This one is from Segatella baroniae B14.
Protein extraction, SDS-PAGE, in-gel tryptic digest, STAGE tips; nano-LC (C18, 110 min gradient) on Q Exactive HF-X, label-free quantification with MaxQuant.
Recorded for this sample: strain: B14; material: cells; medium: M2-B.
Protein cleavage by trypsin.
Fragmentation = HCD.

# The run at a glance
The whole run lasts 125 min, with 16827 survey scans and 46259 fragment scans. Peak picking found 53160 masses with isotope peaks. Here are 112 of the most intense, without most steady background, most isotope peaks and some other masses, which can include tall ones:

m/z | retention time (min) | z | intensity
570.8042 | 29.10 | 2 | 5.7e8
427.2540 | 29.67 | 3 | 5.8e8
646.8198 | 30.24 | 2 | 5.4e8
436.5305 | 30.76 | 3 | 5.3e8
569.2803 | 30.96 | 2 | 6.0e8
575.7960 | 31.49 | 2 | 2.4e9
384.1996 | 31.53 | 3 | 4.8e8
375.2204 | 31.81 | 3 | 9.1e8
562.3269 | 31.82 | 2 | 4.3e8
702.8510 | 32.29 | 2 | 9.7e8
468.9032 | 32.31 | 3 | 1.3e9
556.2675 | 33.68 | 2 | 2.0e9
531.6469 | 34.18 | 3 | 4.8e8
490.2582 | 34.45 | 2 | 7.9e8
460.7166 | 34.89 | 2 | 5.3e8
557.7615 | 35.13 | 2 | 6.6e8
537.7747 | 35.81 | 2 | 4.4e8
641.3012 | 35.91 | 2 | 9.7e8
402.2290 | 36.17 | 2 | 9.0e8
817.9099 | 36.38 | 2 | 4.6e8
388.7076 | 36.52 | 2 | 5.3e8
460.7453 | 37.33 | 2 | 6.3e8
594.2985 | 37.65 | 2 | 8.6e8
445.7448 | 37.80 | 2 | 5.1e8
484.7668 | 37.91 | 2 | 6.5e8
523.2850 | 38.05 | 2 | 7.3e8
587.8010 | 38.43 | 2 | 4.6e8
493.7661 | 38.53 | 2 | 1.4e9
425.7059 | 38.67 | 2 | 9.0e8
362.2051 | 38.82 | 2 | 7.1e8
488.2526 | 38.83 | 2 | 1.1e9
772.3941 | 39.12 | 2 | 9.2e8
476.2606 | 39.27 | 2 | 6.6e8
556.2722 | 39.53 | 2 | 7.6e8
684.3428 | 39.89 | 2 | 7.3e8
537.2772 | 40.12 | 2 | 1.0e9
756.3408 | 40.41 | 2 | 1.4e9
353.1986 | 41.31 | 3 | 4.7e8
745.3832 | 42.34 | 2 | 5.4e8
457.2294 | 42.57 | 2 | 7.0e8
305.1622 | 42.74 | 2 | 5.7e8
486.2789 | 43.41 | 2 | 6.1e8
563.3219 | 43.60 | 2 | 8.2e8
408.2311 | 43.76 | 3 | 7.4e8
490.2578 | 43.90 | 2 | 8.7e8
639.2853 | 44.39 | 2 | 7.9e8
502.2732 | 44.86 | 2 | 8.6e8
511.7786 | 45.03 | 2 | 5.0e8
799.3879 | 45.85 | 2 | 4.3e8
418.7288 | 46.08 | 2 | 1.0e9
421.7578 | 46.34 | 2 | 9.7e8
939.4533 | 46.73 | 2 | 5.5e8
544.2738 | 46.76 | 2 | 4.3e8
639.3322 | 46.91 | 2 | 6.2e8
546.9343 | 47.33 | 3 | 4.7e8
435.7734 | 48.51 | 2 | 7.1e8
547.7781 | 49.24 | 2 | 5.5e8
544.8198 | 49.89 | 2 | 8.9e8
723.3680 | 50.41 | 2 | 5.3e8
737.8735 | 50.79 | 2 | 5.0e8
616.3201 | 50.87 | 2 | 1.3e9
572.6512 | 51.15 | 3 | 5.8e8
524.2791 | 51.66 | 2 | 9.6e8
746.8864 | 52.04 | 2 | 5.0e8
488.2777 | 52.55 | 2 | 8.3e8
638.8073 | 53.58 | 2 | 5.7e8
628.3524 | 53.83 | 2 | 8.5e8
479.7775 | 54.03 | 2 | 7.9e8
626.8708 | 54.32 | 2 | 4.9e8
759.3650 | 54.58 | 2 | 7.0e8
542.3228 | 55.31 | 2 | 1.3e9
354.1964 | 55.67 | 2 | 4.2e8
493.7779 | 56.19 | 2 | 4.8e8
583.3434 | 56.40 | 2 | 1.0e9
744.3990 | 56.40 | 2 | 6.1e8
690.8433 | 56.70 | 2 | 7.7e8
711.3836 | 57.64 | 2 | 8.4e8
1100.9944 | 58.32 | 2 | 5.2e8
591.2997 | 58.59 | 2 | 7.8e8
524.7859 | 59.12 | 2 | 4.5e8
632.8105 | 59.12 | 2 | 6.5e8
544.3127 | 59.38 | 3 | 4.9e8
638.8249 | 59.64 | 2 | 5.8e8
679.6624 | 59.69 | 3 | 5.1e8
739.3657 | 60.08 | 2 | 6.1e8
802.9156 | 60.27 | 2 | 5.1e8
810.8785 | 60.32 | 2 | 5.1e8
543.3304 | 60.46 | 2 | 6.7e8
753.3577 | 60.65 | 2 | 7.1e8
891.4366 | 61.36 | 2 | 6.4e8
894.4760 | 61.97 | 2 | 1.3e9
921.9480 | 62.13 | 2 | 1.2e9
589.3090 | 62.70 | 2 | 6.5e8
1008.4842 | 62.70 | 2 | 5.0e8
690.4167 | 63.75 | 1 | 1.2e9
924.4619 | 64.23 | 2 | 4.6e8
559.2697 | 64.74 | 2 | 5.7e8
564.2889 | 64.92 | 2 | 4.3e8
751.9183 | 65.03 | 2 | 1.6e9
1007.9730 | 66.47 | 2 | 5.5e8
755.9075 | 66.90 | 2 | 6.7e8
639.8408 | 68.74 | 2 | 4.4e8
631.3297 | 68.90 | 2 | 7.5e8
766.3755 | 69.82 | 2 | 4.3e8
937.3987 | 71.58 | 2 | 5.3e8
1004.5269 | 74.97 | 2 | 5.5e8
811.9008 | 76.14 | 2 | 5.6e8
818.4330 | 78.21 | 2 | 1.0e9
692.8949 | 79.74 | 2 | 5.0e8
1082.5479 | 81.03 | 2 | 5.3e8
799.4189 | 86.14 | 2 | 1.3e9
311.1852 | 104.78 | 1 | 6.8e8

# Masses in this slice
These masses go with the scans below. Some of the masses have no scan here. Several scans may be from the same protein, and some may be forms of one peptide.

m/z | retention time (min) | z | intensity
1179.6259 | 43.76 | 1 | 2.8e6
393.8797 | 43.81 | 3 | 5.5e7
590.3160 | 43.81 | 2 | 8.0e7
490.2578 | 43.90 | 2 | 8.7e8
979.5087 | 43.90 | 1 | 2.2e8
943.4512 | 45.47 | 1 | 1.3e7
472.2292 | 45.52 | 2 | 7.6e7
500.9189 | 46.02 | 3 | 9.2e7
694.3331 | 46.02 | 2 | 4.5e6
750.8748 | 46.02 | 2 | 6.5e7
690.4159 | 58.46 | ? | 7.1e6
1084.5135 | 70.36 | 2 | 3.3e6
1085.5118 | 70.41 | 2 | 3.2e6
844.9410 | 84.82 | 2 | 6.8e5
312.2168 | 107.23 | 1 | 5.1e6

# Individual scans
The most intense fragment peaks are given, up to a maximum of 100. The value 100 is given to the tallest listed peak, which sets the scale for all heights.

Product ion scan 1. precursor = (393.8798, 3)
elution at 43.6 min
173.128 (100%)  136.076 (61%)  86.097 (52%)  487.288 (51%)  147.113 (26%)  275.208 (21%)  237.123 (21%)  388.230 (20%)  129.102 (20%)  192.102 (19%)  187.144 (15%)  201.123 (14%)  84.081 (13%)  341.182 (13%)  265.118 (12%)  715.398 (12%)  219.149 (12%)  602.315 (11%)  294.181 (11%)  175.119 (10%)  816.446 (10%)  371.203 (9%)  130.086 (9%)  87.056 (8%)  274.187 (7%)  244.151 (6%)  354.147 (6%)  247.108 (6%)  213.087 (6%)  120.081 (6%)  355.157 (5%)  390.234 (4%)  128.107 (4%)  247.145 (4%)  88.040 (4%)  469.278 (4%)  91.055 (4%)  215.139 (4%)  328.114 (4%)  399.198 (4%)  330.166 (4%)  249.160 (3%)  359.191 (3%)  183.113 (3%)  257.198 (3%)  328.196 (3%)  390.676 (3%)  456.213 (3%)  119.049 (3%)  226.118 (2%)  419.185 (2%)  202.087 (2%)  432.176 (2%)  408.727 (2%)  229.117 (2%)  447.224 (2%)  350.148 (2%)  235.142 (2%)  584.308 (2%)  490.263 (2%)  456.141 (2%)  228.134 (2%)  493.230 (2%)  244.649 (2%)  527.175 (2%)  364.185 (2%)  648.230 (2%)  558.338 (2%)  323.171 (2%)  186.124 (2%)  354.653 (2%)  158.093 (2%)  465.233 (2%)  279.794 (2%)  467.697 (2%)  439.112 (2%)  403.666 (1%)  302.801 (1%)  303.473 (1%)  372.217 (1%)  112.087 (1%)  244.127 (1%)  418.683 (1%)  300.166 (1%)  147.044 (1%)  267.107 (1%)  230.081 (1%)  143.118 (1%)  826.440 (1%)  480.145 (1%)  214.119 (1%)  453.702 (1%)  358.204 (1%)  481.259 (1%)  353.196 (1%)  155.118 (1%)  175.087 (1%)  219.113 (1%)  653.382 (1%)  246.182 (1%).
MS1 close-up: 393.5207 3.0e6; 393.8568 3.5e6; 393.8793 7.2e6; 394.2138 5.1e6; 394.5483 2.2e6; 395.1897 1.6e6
Suggested sequence: SLYTIDPDKK [99%]
Ion assignments: 173.128 a2 | 136.076 imm Y | 86.097 imm L/I | 487.288 y4 | 147.113 y1 | 275.208 y2 | 237.123 internal YT-CO | 129.102 y1-H2O | 187.144 internal TI-CO | 201.123 b2 | 84.081 imm K-NH3 | 341.182 internal PDK | 265.118 internal YT | 715.398 y6 | 602.315 y5 | 816.446 y7 | 130.086 y1-NH3 | 244.151 y4(2+) | 247.108 internal YT-H2O | 213.087 internal DP | 390.234 y3 | 88.040 imm D | 469.278 y4-H2O | 215.139 internal TI | 328.114 internal DPD | 330.166 internal TID | 183.113 b2-H2O | 257.198 y2-H2O | 456.213 internal DPDK | 408.727 y7(2+) | 229.117 internal ID | 447.224 b4-H2O | 235.142 y4-H2O(2+) | 584.308 y5-H2O | 490.263 y8(2+) | 493.230 internal YTID | 364.185 b3 | 465.233 b4 | 244.127 internal DK | 358.204 y6(2+)

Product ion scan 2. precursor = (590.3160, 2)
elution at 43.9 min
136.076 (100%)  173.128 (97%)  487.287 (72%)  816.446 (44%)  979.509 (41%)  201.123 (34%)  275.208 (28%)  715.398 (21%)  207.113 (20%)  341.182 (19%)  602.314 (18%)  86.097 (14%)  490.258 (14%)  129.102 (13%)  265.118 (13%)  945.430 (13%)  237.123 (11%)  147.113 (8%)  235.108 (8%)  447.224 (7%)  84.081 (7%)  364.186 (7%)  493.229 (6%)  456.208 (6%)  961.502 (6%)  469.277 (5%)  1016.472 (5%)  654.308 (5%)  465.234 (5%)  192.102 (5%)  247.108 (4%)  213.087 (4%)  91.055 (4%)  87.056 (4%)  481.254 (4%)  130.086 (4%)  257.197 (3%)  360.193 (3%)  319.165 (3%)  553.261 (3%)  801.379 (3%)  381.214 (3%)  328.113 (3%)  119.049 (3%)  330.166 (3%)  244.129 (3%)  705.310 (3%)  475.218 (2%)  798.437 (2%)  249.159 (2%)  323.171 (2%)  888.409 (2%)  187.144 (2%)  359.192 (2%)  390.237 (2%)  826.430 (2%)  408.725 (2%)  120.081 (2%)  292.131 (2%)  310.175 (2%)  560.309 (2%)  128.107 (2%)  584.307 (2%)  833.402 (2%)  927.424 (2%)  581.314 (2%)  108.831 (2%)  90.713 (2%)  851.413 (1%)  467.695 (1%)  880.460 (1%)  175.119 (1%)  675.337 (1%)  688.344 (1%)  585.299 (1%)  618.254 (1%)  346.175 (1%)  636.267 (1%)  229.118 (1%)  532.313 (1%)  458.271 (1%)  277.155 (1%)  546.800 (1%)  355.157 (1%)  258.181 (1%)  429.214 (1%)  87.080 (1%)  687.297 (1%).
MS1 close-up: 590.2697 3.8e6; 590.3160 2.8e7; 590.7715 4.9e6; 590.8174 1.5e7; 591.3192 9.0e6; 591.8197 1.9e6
Same neutral mass as scan 1, in a different charge state and at about the same time. Recurring here: scan 1's y2, y3, y4, y5, y6, y7, y7(2+) and y8(2+).
Suggested sequence: SLYTIDPDKK [99%]
Ion assignments: 136.076 imm Y | 173.128 a2 | 487.287 y4 | 816.446 y7 | 979.509 y8 | 201.123 b2 | 275.208 y2 | 715.398 y6 | 341.182 internal PDK | 602.314 y5 | 86.097 imm L/I | 490.258 y8(2+) | 129.102 y1-H2O | 265.118 internal YT | 237.123 internal YT-CO | 147.113 y1 | 447.224 b4-H2O | 84.081 imm K-NH3 | 364.186 b3 | 493.229 internal YTID | 456.208 internal DPDK | 961.502 y8-H2O | 469.277 y4-H2O | 465.234 b4 | 247.108 internal YT-H2O | 213.087 internal DP | 481.254 y8-H2O(2+) | 130.086 y1-NH3 | 257.197 y2-H2O | 328.113 internal DPD | 330.166 internal TID | 244.129 internal DK | 798.437 y7-H2O | 249.159 internal LY-CO | 390.237 y3 | 408.725 y7(2+) | 560.309 b5-H2O | 584.307 y5-H2O | 581.314 p-H2O(2+) | 675.337 b6-H2O | 346.175 b3-H2O | 229.118 internal ID | 277.155 internal LY | 546.800 y9(2+) | 258.181 y2-NH3
Another precursor seems to contribute: YAGSFTGDAYK [z=2] - 235.108 b2 | 292.131 b3 | 310.175 y2 | 381.214 y3 | 553.261 y5 | 654.308 y6 | 801.379 y7 | 888.409 y8 | 945.430 y9 | 1016.472 y10

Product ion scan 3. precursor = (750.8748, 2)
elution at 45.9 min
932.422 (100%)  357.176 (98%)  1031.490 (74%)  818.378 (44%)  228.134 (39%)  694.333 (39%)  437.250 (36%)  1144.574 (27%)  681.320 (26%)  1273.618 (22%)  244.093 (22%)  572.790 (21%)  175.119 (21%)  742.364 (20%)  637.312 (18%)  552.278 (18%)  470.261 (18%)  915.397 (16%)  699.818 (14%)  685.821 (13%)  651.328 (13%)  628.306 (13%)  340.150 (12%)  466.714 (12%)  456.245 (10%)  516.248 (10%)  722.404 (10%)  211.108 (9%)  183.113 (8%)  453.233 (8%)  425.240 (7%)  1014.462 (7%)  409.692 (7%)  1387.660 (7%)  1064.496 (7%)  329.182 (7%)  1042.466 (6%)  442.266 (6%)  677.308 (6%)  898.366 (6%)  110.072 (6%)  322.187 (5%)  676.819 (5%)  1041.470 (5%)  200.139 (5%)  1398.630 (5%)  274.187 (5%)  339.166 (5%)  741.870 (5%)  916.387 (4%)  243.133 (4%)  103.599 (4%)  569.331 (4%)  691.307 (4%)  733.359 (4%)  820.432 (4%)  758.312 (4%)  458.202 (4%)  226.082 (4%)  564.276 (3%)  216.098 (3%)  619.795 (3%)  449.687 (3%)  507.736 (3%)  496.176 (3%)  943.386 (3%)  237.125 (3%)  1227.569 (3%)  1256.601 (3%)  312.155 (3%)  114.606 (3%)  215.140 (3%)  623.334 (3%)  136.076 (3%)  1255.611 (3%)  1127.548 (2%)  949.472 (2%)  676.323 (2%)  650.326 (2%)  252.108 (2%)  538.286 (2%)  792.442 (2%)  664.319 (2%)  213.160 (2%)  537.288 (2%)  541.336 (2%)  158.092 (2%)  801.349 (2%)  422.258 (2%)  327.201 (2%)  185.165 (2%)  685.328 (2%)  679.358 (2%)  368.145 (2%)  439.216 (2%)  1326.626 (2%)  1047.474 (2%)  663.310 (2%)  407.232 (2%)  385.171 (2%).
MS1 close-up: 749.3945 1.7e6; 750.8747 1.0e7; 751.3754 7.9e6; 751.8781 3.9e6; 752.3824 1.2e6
Suggested sequence: INELVNHEDYVR [99%]
Ion assignments: 932.422 y7 | 357.176 b3 | 1031.490 y8 | 818.378 y6 | 228.134 b2 | 694.333 y11(2+) | 437.250 y3 | 1144.574 y9 | 681.320 y5 | 1273.618 y10 | 244.093 internal NE | 572.790 y9(2+) | 175.119 y1 | 742.364 p-NH3(2+) | 637.312 y10(2+) | 552.278 y4 | 470.261 b4 | 915.397 y7-NH3 | 685.821 y11-NH3(2+) | 628.306 y10-H2O(2+) | 340.150 b3-NH3 | 466.714 y7(2+) | 456.245 internal NELV | 516.248 y8(2+) | 211.108 b2-NH3 | 453.233 b4-NH3 | 1014.462 y8-NH3 | 409.692 y6(2+) | 1387.660 y11 | 1064.496 b9 | 329.182 a3 | 442.266 a4 | 110.072 imm H | 200.139 a2 | 274.187 y2 | 339.166 b3-H2O | 741.870 p-H2O(2+) | 243.133 internal EL | 569.331 b5 | 820.432 b7 | 458.202 y7-NH3(2+) | 226.082 internal NE-H2O | 564.276 y9-NH3(2+) | 216.098 internal NE-CO | 507.736 y8-NH3(2+) | 496.176 internal NHED | 1227.569 b10 | 215.140 internal EL-CO | 136.076 imm Y | 1255.611 y10-H2O | 1127.548 y9-NH3 | 949.472 b8 | 252.108 internal NH | 213.160 internal LV | 541.336 a5 | 158.092 y1-NH3 | 801.349 y6-NH3 | 327.201 internal LVN | 185.165 internal LV-CO | 685.328 y11-H2O(2+) | 1326.626 b11 | 1047.474 b9-NH3 | 663.310 y5-H2O

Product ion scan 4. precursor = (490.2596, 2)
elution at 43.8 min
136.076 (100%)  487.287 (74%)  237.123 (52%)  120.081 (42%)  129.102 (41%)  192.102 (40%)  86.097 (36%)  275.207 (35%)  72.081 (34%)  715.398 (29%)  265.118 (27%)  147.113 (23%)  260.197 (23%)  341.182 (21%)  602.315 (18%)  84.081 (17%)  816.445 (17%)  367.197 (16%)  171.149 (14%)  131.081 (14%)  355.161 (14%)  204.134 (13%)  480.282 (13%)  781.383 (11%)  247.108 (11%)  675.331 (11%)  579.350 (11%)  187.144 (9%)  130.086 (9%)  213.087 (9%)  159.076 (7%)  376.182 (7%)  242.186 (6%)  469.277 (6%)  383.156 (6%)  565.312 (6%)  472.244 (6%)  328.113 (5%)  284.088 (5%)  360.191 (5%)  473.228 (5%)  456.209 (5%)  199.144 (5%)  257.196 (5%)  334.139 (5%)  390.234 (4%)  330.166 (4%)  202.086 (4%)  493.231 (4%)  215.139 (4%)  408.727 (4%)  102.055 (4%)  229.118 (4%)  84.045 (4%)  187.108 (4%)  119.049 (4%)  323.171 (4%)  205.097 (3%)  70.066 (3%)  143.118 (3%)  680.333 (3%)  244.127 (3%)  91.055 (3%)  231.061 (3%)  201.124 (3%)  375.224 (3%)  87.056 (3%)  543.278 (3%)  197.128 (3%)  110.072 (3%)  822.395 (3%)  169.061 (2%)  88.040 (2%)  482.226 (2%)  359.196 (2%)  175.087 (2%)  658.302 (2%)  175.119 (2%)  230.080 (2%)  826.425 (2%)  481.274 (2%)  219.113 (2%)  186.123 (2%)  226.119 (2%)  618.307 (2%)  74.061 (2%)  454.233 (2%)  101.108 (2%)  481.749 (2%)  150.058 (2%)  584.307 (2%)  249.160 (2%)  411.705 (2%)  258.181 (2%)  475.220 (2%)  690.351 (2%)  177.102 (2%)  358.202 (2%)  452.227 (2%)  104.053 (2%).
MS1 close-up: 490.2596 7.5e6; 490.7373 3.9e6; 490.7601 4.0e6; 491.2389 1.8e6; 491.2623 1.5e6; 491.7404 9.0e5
Compared with scan 2, this peptide measures about 200.11 Da lighter. The peaks in common include that scan's y1, y2, y3, y4, y5, y6, y7 and y7(2+). Moved by the same mass: that scan's b4 to 265.118 (b2 here).
Suggested sequence: YTIDPDKK [99%]
Ion assignments: 136.076 imm Y | 487.287 y4 | 237.123 a2 | 129.102 y1-H2O | 86.097 imm L/I | 275.207 y2 | 715.398 y6 | 265.118 b2 | 147.113 y1 | 341.182 internal PDK | 602.315 y5 | 84.081 imm K-NH3 | 816.445 y7 | 247.108 b2-H2O | 187.144 internal TI-CO | 130.086 y1-NH3 | 213.087 internal DP | 469.277 y4-H2O | 328.113 internal DPD | 360.191 b3-H2O | 456.209 internal DPDK | 257.196 y2-H2O | 390.234 y3 | 330.166 internal TID | 493.231 b4 | 215.139 internal TI | 408.727 y7(2+) | 229.118 internal ID | 70.066 imm P | 201.124 internal ID-CO | 197.128 internal TI-H2O | 88.040 imm D | 74.061 imm T | 101.108 imm K | 481.749 p-NH3(2+) | 584.307 y5-H2O | 258.181 y2-NH3 | 475.220 b4-H2O | 358.202 y6(2+)

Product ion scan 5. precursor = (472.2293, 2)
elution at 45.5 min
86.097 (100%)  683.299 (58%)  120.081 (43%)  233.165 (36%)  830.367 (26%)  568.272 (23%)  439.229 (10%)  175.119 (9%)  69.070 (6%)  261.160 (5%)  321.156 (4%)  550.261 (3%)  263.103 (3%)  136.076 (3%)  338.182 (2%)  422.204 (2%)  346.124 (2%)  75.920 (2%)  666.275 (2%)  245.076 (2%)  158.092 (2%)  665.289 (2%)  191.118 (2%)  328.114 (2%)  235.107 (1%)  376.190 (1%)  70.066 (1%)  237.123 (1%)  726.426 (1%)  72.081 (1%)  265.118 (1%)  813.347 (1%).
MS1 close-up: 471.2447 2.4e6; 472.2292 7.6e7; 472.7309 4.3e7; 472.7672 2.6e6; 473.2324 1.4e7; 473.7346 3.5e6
Suggested sequence: IFDETYR [99%]
Ion assignments: 86.097 imm L/I | 683.299 y5 | 120.081 imm F | 233.165 a2 | 830.367 y6 | 568.272 y4 | 439.229 y3 | 175.119 y1 | 261.160 b2 | 321.156 y2-NH3 | 550.261 y4-H2O | 263.103 internal FD | 136.076 imm Y | 338.182 y2 | 422.204 y3-NH3 | 346.124 internal DET | 666.275 y5-NH3 | 245.076 internal DE | 158.092 y1-NH3 | 665.289 y5-H2O | 328.114 internal DET-H2O | 235.107 internal FD-CO | 376.190 b3 | 237.123 internal TY-CO | 265.118 internal TY | 813.347 y6-NH3

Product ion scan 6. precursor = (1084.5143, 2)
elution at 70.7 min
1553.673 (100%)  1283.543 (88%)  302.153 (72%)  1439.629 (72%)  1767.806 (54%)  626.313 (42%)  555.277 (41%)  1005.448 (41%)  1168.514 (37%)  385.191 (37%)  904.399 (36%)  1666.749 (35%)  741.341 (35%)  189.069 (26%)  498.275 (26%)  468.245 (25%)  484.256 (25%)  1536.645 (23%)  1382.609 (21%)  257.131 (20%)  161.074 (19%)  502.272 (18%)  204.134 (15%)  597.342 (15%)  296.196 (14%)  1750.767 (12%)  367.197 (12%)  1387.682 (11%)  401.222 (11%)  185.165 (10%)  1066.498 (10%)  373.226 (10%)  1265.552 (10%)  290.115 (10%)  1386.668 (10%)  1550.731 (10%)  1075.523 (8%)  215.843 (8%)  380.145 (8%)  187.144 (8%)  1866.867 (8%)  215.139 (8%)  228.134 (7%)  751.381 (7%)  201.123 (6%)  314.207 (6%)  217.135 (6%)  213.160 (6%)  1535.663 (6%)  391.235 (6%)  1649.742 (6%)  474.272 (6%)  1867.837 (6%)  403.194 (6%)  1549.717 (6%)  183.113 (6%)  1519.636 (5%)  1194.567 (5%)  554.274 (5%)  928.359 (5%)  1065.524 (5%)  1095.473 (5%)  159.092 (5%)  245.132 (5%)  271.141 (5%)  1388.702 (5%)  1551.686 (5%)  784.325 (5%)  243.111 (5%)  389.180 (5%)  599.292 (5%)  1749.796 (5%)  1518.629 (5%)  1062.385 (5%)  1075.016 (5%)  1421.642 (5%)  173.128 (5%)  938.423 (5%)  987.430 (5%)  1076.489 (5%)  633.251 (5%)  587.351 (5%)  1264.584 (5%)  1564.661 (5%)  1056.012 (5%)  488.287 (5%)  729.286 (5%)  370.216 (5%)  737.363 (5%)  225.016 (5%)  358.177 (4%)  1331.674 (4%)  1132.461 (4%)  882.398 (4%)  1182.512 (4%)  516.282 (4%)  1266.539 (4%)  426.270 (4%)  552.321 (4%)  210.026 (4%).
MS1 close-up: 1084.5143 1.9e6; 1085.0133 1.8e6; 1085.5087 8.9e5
Suggested sequence: GMLVTINGVDYTYDASTYGK [99%]
Ion assignments: 1553.673 y14 | 1283.543 y11 | 302.153 b3 | 1439.629 y13 | 1767.806 y16 | 626.313 y6 | 555.277 y5 | 1005.448 y9 | 1168.514 y10 | 904.399 y8 | 1666.749 y15 | 741.341 y7 | 189.069 b2 | 468.245 y4 | 484.256 b5-H2O | 1536.645 y14-NH3 | 1382.609 y12 | 161.074 a2 | 502.272 b5 | 204.134 y2 | 597.342 b6-H2O | 296.196 internal LVT-H2O | 1750.767 y16-NH3 | 367.197 y3 | 401.222 b4 | 185.165 internal LV-CO | 373.226 a4 | 380.145 internal DYT | 187.144 internal TI-CO | 1866.867 y17 | 215.139 internal TI | 228.134 internal IN | 201.123 internal VT | 314.207 internal LVT | 217.135 internal ML-CO | 213.160 internal LV | 1535.663 y14-H2O | 1649.742 y15-NH3 | 474.272 a5 | 183.113 internal VT-H2O | 245.132 internal ML | 271.141 internal NGV | 1749.796 y16-H2O | 173.128 internal VT-CO | 1056.012 y19(2+)

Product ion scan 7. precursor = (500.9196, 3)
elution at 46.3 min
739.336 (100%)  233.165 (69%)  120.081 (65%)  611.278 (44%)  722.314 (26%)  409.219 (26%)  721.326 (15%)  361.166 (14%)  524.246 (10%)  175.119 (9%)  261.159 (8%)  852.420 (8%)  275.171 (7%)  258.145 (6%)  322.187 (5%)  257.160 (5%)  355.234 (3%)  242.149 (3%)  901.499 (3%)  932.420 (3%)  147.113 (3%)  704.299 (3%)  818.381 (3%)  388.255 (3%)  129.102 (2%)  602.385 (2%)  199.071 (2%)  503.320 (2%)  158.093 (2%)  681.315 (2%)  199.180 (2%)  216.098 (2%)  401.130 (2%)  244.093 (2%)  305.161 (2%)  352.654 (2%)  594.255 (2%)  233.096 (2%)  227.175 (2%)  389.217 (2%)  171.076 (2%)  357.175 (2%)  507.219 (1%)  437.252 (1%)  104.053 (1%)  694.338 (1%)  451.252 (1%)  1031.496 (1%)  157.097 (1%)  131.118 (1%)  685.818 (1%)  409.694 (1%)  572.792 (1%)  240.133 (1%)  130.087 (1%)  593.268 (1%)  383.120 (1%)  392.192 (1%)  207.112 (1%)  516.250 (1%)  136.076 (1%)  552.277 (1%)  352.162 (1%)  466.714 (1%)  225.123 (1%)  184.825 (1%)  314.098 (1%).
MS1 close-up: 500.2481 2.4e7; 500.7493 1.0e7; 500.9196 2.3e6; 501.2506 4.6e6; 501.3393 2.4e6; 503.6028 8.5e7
The same neutral mass as scan 3, at another charge and at about the same time. The peaks in common include that scan's y6, y6(2+), y7, y7(2+), y8, y8(2+), y9(2+) and y11(2+).
Suggested sequence: INELVNHEDYVR [90%]
Ion assignments: 524.246 b9-NH3(2+) | 175.119 y1 | 257.160 y2-NH3 | 932.420 y7 | 818.381 y6 | 158.093 y1-NH3 | 681.315 y5 | 357.175 b3 | 437.252 y3 | 694.338 y11(2+) | 1031.496 y8 | 685.818 y11-NH3(2+) | 409.694 y6(2+) | 572.792 y9(2+) | 516.250 y8(2+) | 136.076 imm Y | 552.277 y4 | 466.714 y7(2+)
Another precursor seems to contribute: FIQSDSFR [z=2] - 261.159 b2 | 322.187 y2 | 389.217 b3 | 409.219 y3 | 611.278 y5 | 739.336 y6 | 852.420 y7

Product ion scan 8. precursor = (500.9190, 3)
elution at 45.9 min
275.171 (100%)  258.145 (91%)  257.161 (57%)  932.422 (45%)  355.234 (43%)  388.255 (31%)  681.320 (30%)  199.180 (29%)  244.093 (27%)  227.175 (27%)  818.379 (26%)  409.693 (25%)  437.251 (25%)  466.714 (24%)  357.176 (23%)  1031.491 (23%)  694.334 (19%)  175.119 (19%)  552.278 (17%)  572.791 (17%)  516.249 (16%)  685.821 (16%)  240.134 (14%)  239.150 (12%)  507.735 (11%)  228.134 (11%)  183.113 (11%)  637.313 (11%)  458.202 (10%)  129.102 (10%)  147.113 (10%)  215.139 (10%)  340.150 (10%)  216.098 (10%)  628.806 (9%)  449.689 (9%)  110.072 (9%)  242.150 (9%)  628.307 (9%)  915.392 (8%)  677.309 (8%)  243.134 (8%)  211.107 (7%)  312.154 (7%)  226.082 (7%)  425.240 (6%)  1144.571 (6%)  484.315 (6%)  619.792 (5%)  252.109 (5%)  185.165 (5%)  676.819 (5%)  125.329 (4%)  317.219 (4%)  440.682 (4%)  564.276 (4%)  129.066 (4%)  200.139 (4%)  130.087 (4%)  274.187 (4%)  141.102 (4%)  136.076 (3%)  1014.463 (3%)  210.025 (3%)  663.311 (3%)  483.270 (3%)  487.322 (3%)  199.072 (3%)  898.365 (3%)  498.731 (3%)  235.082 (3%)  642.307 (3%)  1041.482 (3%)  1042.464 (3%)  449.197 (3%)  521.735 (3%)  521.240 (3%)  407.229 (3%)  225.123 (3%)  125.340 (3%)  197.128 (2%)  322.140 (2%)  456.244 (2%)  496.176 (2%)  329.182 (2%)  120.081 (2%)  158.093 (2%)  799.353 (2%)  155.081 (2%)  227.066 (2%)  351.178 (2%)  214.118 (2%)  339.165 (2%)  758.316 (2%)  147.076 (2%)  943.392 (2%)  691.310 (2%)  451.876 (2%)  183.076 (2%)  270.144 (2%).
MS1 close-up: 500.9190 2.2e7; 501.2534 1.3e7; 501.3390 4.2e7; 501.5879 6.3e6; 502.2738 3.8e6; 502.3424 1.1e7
Same neutral mass as scan 3, at another charge and at about the same time. Shared peaks include that scan's y7, y7(2+), y8, y8(2+), y9, y9(2+), y10(2+) and y11(2+).
Suggested sequence: INELVNHEDYVR [99%]
Ion assignments: 257.161 y2-NH3 | 932.422 y7 | 681.320 y5 | 244.093 internal NE | 818.379 y6 | 409.693 y6(2+) | 437.251 y3 | 466.714 y7(2+) | 357.176 b3 | 1031.491 y8 | 694.334 y11(2+) | 175.119 y1 | 552.278 y4 | 572.791 y9(2+) | 516.249 y8(2+) | 685.821 y11-NH3(2+) | 507.735 y8-NH3(2+) | 228.134 b2 | 637.313 y10(2+) | 458.202 y7-NH3(2+) | 215.139 internal EL-CO | 340.150 b3-NH3 | 216.098 internal NE-CO | 628.806 y10-H2O(2+) M+1 | 110.072 imm H | 628.307 y10-H2O(2+) | 915.392 y7-NH3 | 243.134 internal EL | 211.107 b2-NH3 | 226.082 internal NE-H2O | 1144.571 y9 | 252.109 internal NH | 564.276 y9-NH3(2+) | 200.139 a2 | 274.187 y2 | 136.076 imm Y | 1014.463 y8-NH3 | 663.311 y5-H2O | 225.123 internal EL-H2O | 456.244 internal NELV | 496.176 internal NHED | 329.182 a3 | 158.093 y1-NH3 | 351.178 internal VNH | 214.118 internal VN | 339.165 b3-H2O

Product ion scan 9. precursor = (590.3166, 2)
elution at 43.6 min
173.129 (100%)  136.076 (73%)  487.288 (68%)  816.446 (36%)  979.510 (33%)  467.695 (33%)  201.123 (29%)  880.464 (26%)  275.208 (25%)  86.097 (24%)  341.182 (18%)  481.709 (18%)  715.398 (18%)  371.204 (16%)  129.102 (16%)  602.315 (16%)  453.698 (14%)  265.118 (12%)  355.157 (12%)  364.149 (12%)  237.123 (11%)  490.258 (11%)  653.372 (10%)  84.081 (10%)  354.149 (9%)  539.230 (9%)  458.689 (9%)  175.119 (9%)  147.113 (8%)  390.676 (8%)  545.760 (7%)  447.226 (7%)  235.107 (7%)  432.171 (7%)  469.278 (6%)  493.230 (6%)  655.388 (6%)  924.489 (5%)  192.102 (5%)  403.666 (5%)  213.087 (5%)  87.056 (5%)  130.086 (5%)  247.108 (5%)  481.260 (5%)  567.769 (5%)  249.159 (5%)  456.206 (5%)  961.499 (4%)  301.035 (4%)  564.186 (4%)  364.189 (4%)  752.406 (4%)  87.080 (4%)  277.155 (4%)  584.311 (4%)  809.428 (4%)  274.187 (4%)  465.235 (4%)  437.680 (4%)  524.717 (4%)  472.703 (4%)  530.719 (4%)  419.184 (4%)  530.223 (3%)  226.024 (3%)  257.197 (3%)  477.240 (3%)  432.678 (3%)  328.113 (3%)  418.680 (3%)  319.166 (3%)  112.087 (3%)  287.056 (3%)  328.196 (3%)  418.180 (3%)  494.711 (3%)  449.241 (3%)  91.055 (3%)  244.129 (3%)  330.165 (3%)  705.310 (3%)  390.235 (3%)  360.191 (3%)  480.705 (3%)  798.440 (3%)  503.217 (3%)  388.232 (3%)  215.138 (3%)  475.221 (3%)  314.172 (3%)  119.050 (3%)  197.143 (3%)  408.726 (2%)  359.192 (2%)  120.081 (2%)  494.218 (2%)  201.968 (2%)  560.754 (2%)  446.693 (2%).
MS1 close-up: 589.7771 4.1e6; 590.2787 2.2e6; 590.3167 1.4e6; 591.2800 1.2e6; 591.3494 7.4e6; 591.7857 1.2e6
The same neutral mass as scan 1, in a different charge state and at about the same time. Shared peaks include scan 1's y2, y3, y4, y5, y6, y7, y7(2+) and y8(2+).
Suggested sequence: SLYTIDPDKK [99%]
Ion assignments: 173.129 a2 | 136.076 imm Y | 487.288 y4 | 816.446 y7 | 979.510 y8 | 201.123 b2 | 275.208 y2 | 86.097 imm L/I | 341.182 internal PDK | 715.398 y6 | 129.102 y1-H2O | 602.315 y5 | 265.118 internal YT | 237.123 internal YT-CO | 490.258 y8(2+) | 84.081 imm K-NH3 | 147.113 y1 | 447.226 b4-H2O | 469.278 y4-H2O | 493.230 internal YTID | 213.087 internal DP | 130.086 y1-NH3 | 247.108 internal YT-H2O | 249.159 internal LY-CO | 456.206 internal DPDK | 961.499 y8-H2O | 364.189 b3 | 277.155 internal LY | 465.235 b4 | 257.197 y2-H2O | 328.113 internal DPD | 244.129 internal DK | 330.165 internal TID | 390.235 y3 | 798.440 y7-H2O | 215.138 internal TI | 408.726 y7(2+)

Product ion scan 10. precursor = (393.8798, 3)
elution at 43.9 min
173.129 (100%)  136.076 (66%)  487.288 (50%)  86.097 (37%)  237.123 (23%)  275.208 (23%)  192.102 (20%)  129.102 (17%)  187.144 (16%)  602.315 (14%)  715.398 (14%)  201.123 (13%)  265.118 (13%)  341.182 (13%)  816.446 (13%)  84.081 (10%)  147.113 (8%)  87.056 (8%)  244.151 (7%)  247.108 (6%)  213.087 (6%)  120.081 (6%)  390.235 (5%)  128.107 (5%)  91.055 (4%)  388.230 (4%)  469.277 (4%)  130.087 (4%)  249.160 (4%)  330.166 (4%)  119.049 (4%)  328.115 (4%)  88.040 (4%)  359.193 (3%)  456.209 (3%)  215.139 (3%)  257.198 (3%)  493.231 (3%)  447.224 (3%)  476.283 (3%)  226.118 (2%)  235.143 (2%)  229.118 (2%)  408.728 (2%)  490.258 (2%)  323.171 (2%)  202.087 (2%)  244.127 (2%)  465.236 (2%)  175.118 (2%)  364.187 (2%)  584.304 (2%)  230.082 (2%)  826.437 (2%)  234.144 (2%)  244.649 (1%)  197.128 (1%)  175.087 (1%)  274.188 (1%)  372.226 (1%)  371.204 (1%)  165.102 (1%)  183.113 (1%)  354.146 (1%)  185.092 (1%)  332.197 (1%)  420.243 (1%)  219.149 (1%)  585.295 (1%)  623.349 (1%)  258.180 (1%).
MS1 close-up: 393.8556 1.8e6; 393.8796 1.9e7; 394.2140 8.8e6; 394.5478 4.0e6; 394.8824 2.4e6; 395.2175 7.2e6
The same precursor as scan 1 and at about the same time. Shared peaks include scan 1's y2, y3, y4, y5, y6, y7, y7(2+) and y8(2+).
Suggested sequence: SLYTIDPDKK [99%]
Ion assignments: 173.129 a2 | 136.076 imm Y | 487.288 y4 | 86.097 imm L/I | 237.123 internal YT-CO | 275.208 y2 | 129.102 y1-H2O | 187.144 internal TI-CO | 602.315 y5 | 715.398 y6 | 201.123 b2 | 265.118 internal YT | 341.182 internal PDK | 816.446 y7 | 84.081 imm K-NH3 | 147.113 y1 | 247.108 internal YT-H2O | 213.087 internal DP | 390.235 y3 | 469.277 y4-H2O | 130.087 y1-NH3 | 330.166 internal TID | 328.115 internal DPD | 88.040 imm D | 456.209 internal DPDK | 215.139 internal TI | 257.198 y2-H2O | 493.231 internal YTID | 447.224 b4-H2O | 235.143 y4-H2O(2+) | 229.118 internal ID | 408.728 y7(2+) | 490.258 y8(2+) | 465.236 b4 | 364.187 b3 | 584.304 y5-H2O | 197.128 internal TI-H2O | 372.226 y3-H2O | 183.113 b2-H2O | 185.092 internal DP-CO | 258.180 y2-NH3

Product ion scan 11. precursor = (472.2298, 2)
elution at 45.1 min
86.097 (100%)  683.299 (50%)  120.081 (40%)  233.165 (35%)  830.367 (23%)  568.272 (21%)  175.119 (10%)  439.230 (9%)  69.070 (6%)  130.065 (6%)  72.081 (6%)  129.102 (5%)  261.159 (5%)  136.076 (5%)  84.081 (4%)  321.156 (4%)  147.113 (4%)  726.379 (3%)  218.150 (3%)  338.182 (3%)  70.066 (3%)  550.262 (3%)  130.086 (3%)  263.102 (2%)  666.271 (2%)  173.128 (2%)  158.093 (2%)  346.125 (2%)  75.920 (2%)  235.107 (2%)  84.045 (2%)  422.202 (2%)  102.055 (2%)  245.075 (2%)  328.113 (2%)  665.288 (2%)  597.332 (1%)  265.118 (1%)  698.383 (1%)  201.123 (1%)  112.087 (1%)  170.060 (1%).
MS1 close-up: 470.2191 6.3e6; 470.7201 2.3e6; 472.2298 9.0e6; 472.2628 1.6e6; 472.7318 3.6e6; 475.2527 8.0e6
The same precursor as scan 5 and at about the same time. The peaks in common include that scan's b2, y1, y2, y3, y4, y5 and y6.
Suggested sequence: IFDETYR [99%]
Ion assignments: 86.097 imm L/I | 683.299 y5 | 120.081 imm F | 233.165 a2 | 830.367 y6 | 568.272 y4 | 175.119 y1 | 439.230 y3 | 261.159 b2 | 136.076 imm Y | 321.156 y2-NH3 | 338.182 y2 | 550.262 y4-H2O | 263.102 internal FD | 666.271 y5-NH3 | 158.093 y1-NH3 | 346.125 internal DET | 235.107 internal FD-CO | 84.045 imm E-H2O | 422.202 y3-NH3 | 102.055 imm E | 245.075 internal DE | 328.113 internal DET-H2O | 665.288 y5-H2O | 265.118 internal TY | 112.087 imm R-NH3

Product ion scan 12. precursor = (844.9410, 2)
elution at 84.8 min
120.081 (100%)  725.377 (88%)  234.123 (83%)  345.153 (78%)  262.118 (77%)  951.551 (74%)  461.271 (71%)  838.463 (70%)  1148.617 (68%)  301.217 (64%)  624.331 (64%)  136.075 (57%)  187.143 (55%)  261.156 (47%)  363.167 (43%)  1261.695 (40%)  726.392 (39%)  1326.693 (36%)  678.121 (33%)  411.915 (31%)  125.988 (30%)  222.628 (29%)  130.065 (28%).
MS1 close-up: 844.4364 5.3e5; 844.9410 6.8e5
Suggested sequence: NFTLNM(+15.99)LLTYSLGGK picked at isotope +1 [90%]; else NFTLN(+0.98)M(+15.99)LLTYSLGGK [5%]
Ion assignments, assuming the first: 120.081 imm F | 725.377 y7 | 234.123 a2 | 345.153 b3-H2O | 262.118 b2 | 951.551 y9 | 461.271 y5 | 838.463 y8 | 624.331 y6 | 136.075 imm Y | 261.156 y3 | 363.167 b3

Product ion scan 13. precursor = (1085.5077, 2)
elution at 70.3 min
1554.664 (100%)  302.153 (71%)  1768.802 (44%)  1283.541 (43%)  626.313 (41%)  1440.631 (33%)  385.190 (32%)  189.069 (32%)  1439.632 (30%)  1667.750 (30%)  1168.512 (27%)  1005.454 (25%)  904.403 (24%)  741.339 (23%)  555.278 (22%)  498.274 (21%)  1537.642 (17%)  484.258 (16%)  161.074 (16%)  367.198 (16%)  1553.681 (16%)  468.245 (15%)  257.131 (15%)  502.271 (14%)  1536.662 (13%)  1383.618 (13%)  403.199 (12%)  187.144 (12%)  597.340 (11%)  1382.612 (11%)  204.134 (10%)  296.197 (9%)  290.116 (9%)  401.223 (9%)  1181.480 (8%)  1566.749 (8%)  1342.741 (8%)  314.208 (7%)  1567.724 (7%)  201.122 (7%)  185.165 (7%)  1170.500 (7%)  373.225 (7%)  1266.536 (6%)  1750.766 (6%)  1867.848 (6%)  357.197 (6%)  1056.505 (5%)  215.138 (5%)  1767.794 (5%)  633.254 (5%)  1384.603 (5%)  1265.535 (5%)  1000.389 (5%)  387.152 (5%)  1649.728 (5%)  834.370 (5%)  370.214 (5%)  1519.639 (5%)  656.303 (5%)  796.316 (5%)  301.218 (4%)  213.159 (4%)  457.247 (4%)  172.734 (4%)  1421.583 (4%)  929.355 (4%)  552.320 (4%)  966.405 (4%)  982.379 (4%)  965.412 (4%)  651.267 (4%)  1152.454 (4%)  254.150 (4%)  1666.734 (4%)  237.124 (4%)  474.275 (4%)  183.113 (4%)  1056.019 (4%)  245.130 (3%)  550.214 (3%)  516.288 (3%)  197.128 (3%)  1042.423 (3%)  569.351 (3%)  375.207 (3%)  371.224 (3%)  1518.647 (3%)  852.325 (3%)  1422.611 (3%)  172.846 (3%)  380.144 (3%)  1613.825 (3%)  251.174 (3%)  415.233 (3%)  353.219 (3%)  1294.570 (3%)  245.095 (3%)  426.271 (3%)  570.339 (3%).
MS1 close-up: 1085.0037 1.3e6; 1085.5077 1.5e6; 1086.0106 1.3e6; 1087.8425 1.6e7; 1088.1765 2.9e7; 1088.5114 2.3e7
Suggested sequence: GMLVTIN(+0.98)GVDYTYDASTYGK picked at isotope +1 [90%]
Ion assignments: 1554.664 y14 | 302.153 b3 | 1768.802 y16 | 1283.541 y11 | 626.313 y6 | 1440.631 y13 M+1 | 189.069 b2 | 1439.632 y13 | 1667.750 y15 | 1168.512 y10 | 1005.454 y9 | 904.403 y8 | 741.339 y7 | 555.278 y5 | 1537.642 y14-NH3 | 484.258 b5-H2O | 161.074 a2 | 367.198 y3 | 468.245 y4 | 502.271 b5 | 1536.662 y14-H2O | 1383.618 y12 M+1 | 187.144 internal TI-CO | 597.340 b6-H2O | 1382.612 y12 | 204.134 y2 | 296.197 internal LVT-H2O | 401.223 b4 | 314.208 internal LVT | 201.122 internal VT | 185.165 internal LV-CO | 373.225 a4 | 1266.536 y11-H2O M+1 | 1750.766 y16-H2O | 1867.848 y17 | 1056.505 y19(2+) | 215.138 internal TI | 1265.535 y11-H2O | 387.152 internal N(+0.98)GVD | 1649.728 y15-H2O | 834.370 y15(2+) | 213.159 internal LV | 474.275 a5 | 183.113 internal VT-H2O | 245.130 internal ML | 197.128 internal TI-H2O | 1422.611 y13-NH3 | 380.144 internal DYT

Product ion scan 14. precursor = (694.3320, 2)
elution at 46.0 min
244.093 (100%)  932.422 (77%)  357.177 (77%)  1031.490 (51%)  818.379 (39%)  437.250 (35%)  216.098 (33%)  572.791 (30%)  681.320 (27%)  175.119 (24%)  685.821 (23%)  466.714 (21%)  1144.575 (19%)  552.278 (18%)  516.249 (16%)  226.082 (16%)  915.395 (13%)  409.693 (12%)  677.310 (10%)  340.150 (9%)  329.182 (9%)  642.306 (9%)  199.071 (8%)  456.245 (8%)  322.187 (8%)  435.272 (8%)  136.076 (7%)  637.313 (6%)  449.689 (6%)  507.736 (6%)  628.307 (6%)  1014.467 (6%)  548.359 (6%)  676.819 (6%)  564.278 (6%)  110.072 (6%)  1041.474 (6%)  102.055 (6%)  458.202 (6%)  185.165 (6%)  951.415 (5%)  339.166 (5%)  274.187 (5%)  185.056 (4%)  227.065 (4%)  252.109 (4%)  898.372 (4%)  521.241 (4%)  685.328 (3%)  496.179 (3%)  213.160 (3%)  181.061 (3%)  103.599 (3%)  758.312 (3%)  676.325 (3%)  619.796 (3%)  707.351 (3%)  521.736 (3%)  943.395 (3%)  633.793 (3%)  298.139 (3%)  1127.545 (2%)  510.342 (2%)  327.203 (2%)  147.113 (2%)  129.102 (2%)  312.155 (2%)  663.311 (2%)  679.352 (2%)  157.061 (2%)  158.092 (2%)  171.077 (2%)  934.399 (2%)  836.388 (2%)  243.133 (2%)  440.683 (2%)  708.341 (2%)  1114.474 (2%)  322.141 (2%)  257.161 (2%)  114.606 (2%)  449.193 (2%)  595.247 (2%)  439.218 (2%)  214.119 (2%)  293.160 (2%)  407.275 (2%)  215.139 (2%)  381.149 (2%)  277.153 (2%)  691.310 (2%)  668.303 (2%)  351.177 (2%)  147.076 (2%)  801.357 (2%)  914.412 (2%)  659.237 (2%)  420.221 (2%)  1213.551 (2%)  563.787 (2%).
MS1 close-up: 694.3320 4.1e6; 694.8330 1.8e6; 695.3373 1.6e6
Compared with scan 3, this peptide measures about 113.09 Da lighter. The two peak together, so the shorter may have broken off the longer in the ion source. Recurring here: that scan's y6(2+), y7, y7(2+), y8, y8(2+), y9, y9(2+) and y10(2+). Shifted by that mass: that scan's b3 to 244.093 (b2 here), b4 to 357.177 (b3 here), b5 to 456.245 (b4 here), b7 to 707.351 (b6 here), b8 to 836.388 (b7 here).
Suggested sequence: NELVNHEDYVR [99%]
Ion assignments: 244.093 b2 | 932.422 y7 | 357.177 b3 | 1031.490 y8 | 818.379 y6 | 437.250 y3 | 216.098 a2 | 572.791 y9(2+) | 681.320 y5 | 175.119 y1 | 685.821 p-NH3(2+) | 466.714 y7(2+) | 1144.575 y9 | 552.278 y4 | 516.249 y8(2+) | 226.082 b2-H2O | 915.395 y7-NH3 | 409.693 y6(2+) | 340.150 b3-NH3 | 329.182 a3 | 456.245 b4 | 136.076 imm Y | 637.313 y10(2+) | 507.736 y8-NH3(2+) | 628.307 y10-H2O(2+) | 1014.467 y8-NH3 | 564.278 y9-NH3(2+) | 110.072 imm H | 102.055 imm E | 458.202 y7-NH3(2+) | 185.165 internal LV-CO | 951.415 b8 | 339.166 b3-H2O | 274.187 y2 | 227.065 b2-NH3 | 252.109 internal NH | 685.328 p-H2O(2+) | 496.179 internal NHED | 213.160 internal LV | 707.351 b6 | 1127.545 y9-NH3 | 327.203 internal LVN | 663.311 y5-H2O | 679.352 a6 | 158.092 y1-NH3 | 836.388 b7 | 243.133 internal EL | 1114.474 b9 | 257.161 y2-NH3 | 439.218 b4-NH3 | 214.119 internal VN | 215.139 internal EL-CO | 381.149 internal NHE | 351.177 internal VNH | 801.357 y6-NH3 | 914.412 y7-H2O | 420.221 y3-NH3 | 1213.551 b10 | 563.787 y9-H2O(2+)

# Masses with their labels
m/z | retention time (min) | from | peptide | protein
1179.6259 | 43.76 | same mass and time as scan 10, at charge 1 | SLYTIDPDKK | Putative RagA protein (D8DXH1)
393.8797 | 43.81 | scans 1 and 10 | SLYTIDPDKK | Putative RagA protein (D8DXH1)
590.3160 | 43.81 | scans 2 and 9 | SLYTIDPDKK | Putative RagA protein (D8DXH1)
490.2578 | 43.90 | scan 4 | YTIDPDKK | Putative RagA protein (D8DXH1)
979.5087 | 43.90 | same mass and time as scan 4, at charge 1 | YTIDPDKK | Putative RagA protein (D8DXH1)
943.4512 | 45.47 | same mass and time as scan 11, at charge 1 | IFDETYR | Putative RagA protein (D8DXH1)
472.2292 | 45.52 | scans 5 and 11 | IFDETYR | Putative RagA protein (D8DXH1)
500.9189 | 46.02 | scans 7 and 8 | INELVNHEDYVR | Putative RagA protein (D8DXH1)
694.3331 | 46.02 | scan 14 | NELVNHEDYVR | Putative RagA protein (D8DXH1)
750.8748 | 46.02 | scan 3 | INELVNHEDYVR | Putative RagA protein (D8DXH1)
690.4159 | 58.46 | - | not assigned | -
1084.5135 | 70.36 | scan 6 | GMLVTINGVDYTYDASTYGK | Putative RagA protein (D8DXH1)
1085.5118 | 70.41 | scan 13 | GMLVTIN(+0.98)GVDYTYDASTYGK picked at isotope +1 | Putative RagA protein (D8DXH1)
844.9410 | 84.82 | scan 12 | NFTLNM(+15.99)LLTYSLGGK picked at isotope +1 | Putative RagA protein (D8DXH1)
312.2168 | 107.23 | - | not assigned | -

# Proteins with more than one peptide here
- Scans 1, 2, 3, 4, 5, 6, 7, 8, 9, 10, 11, 12, 13 and 14: 7 peptides of Putative RagA protein (PBR_0001, D8DXH1, Segatella baroniae). These scans cover residues 807-818, 848-857, 864-883 and 906-927 of its 943 residues.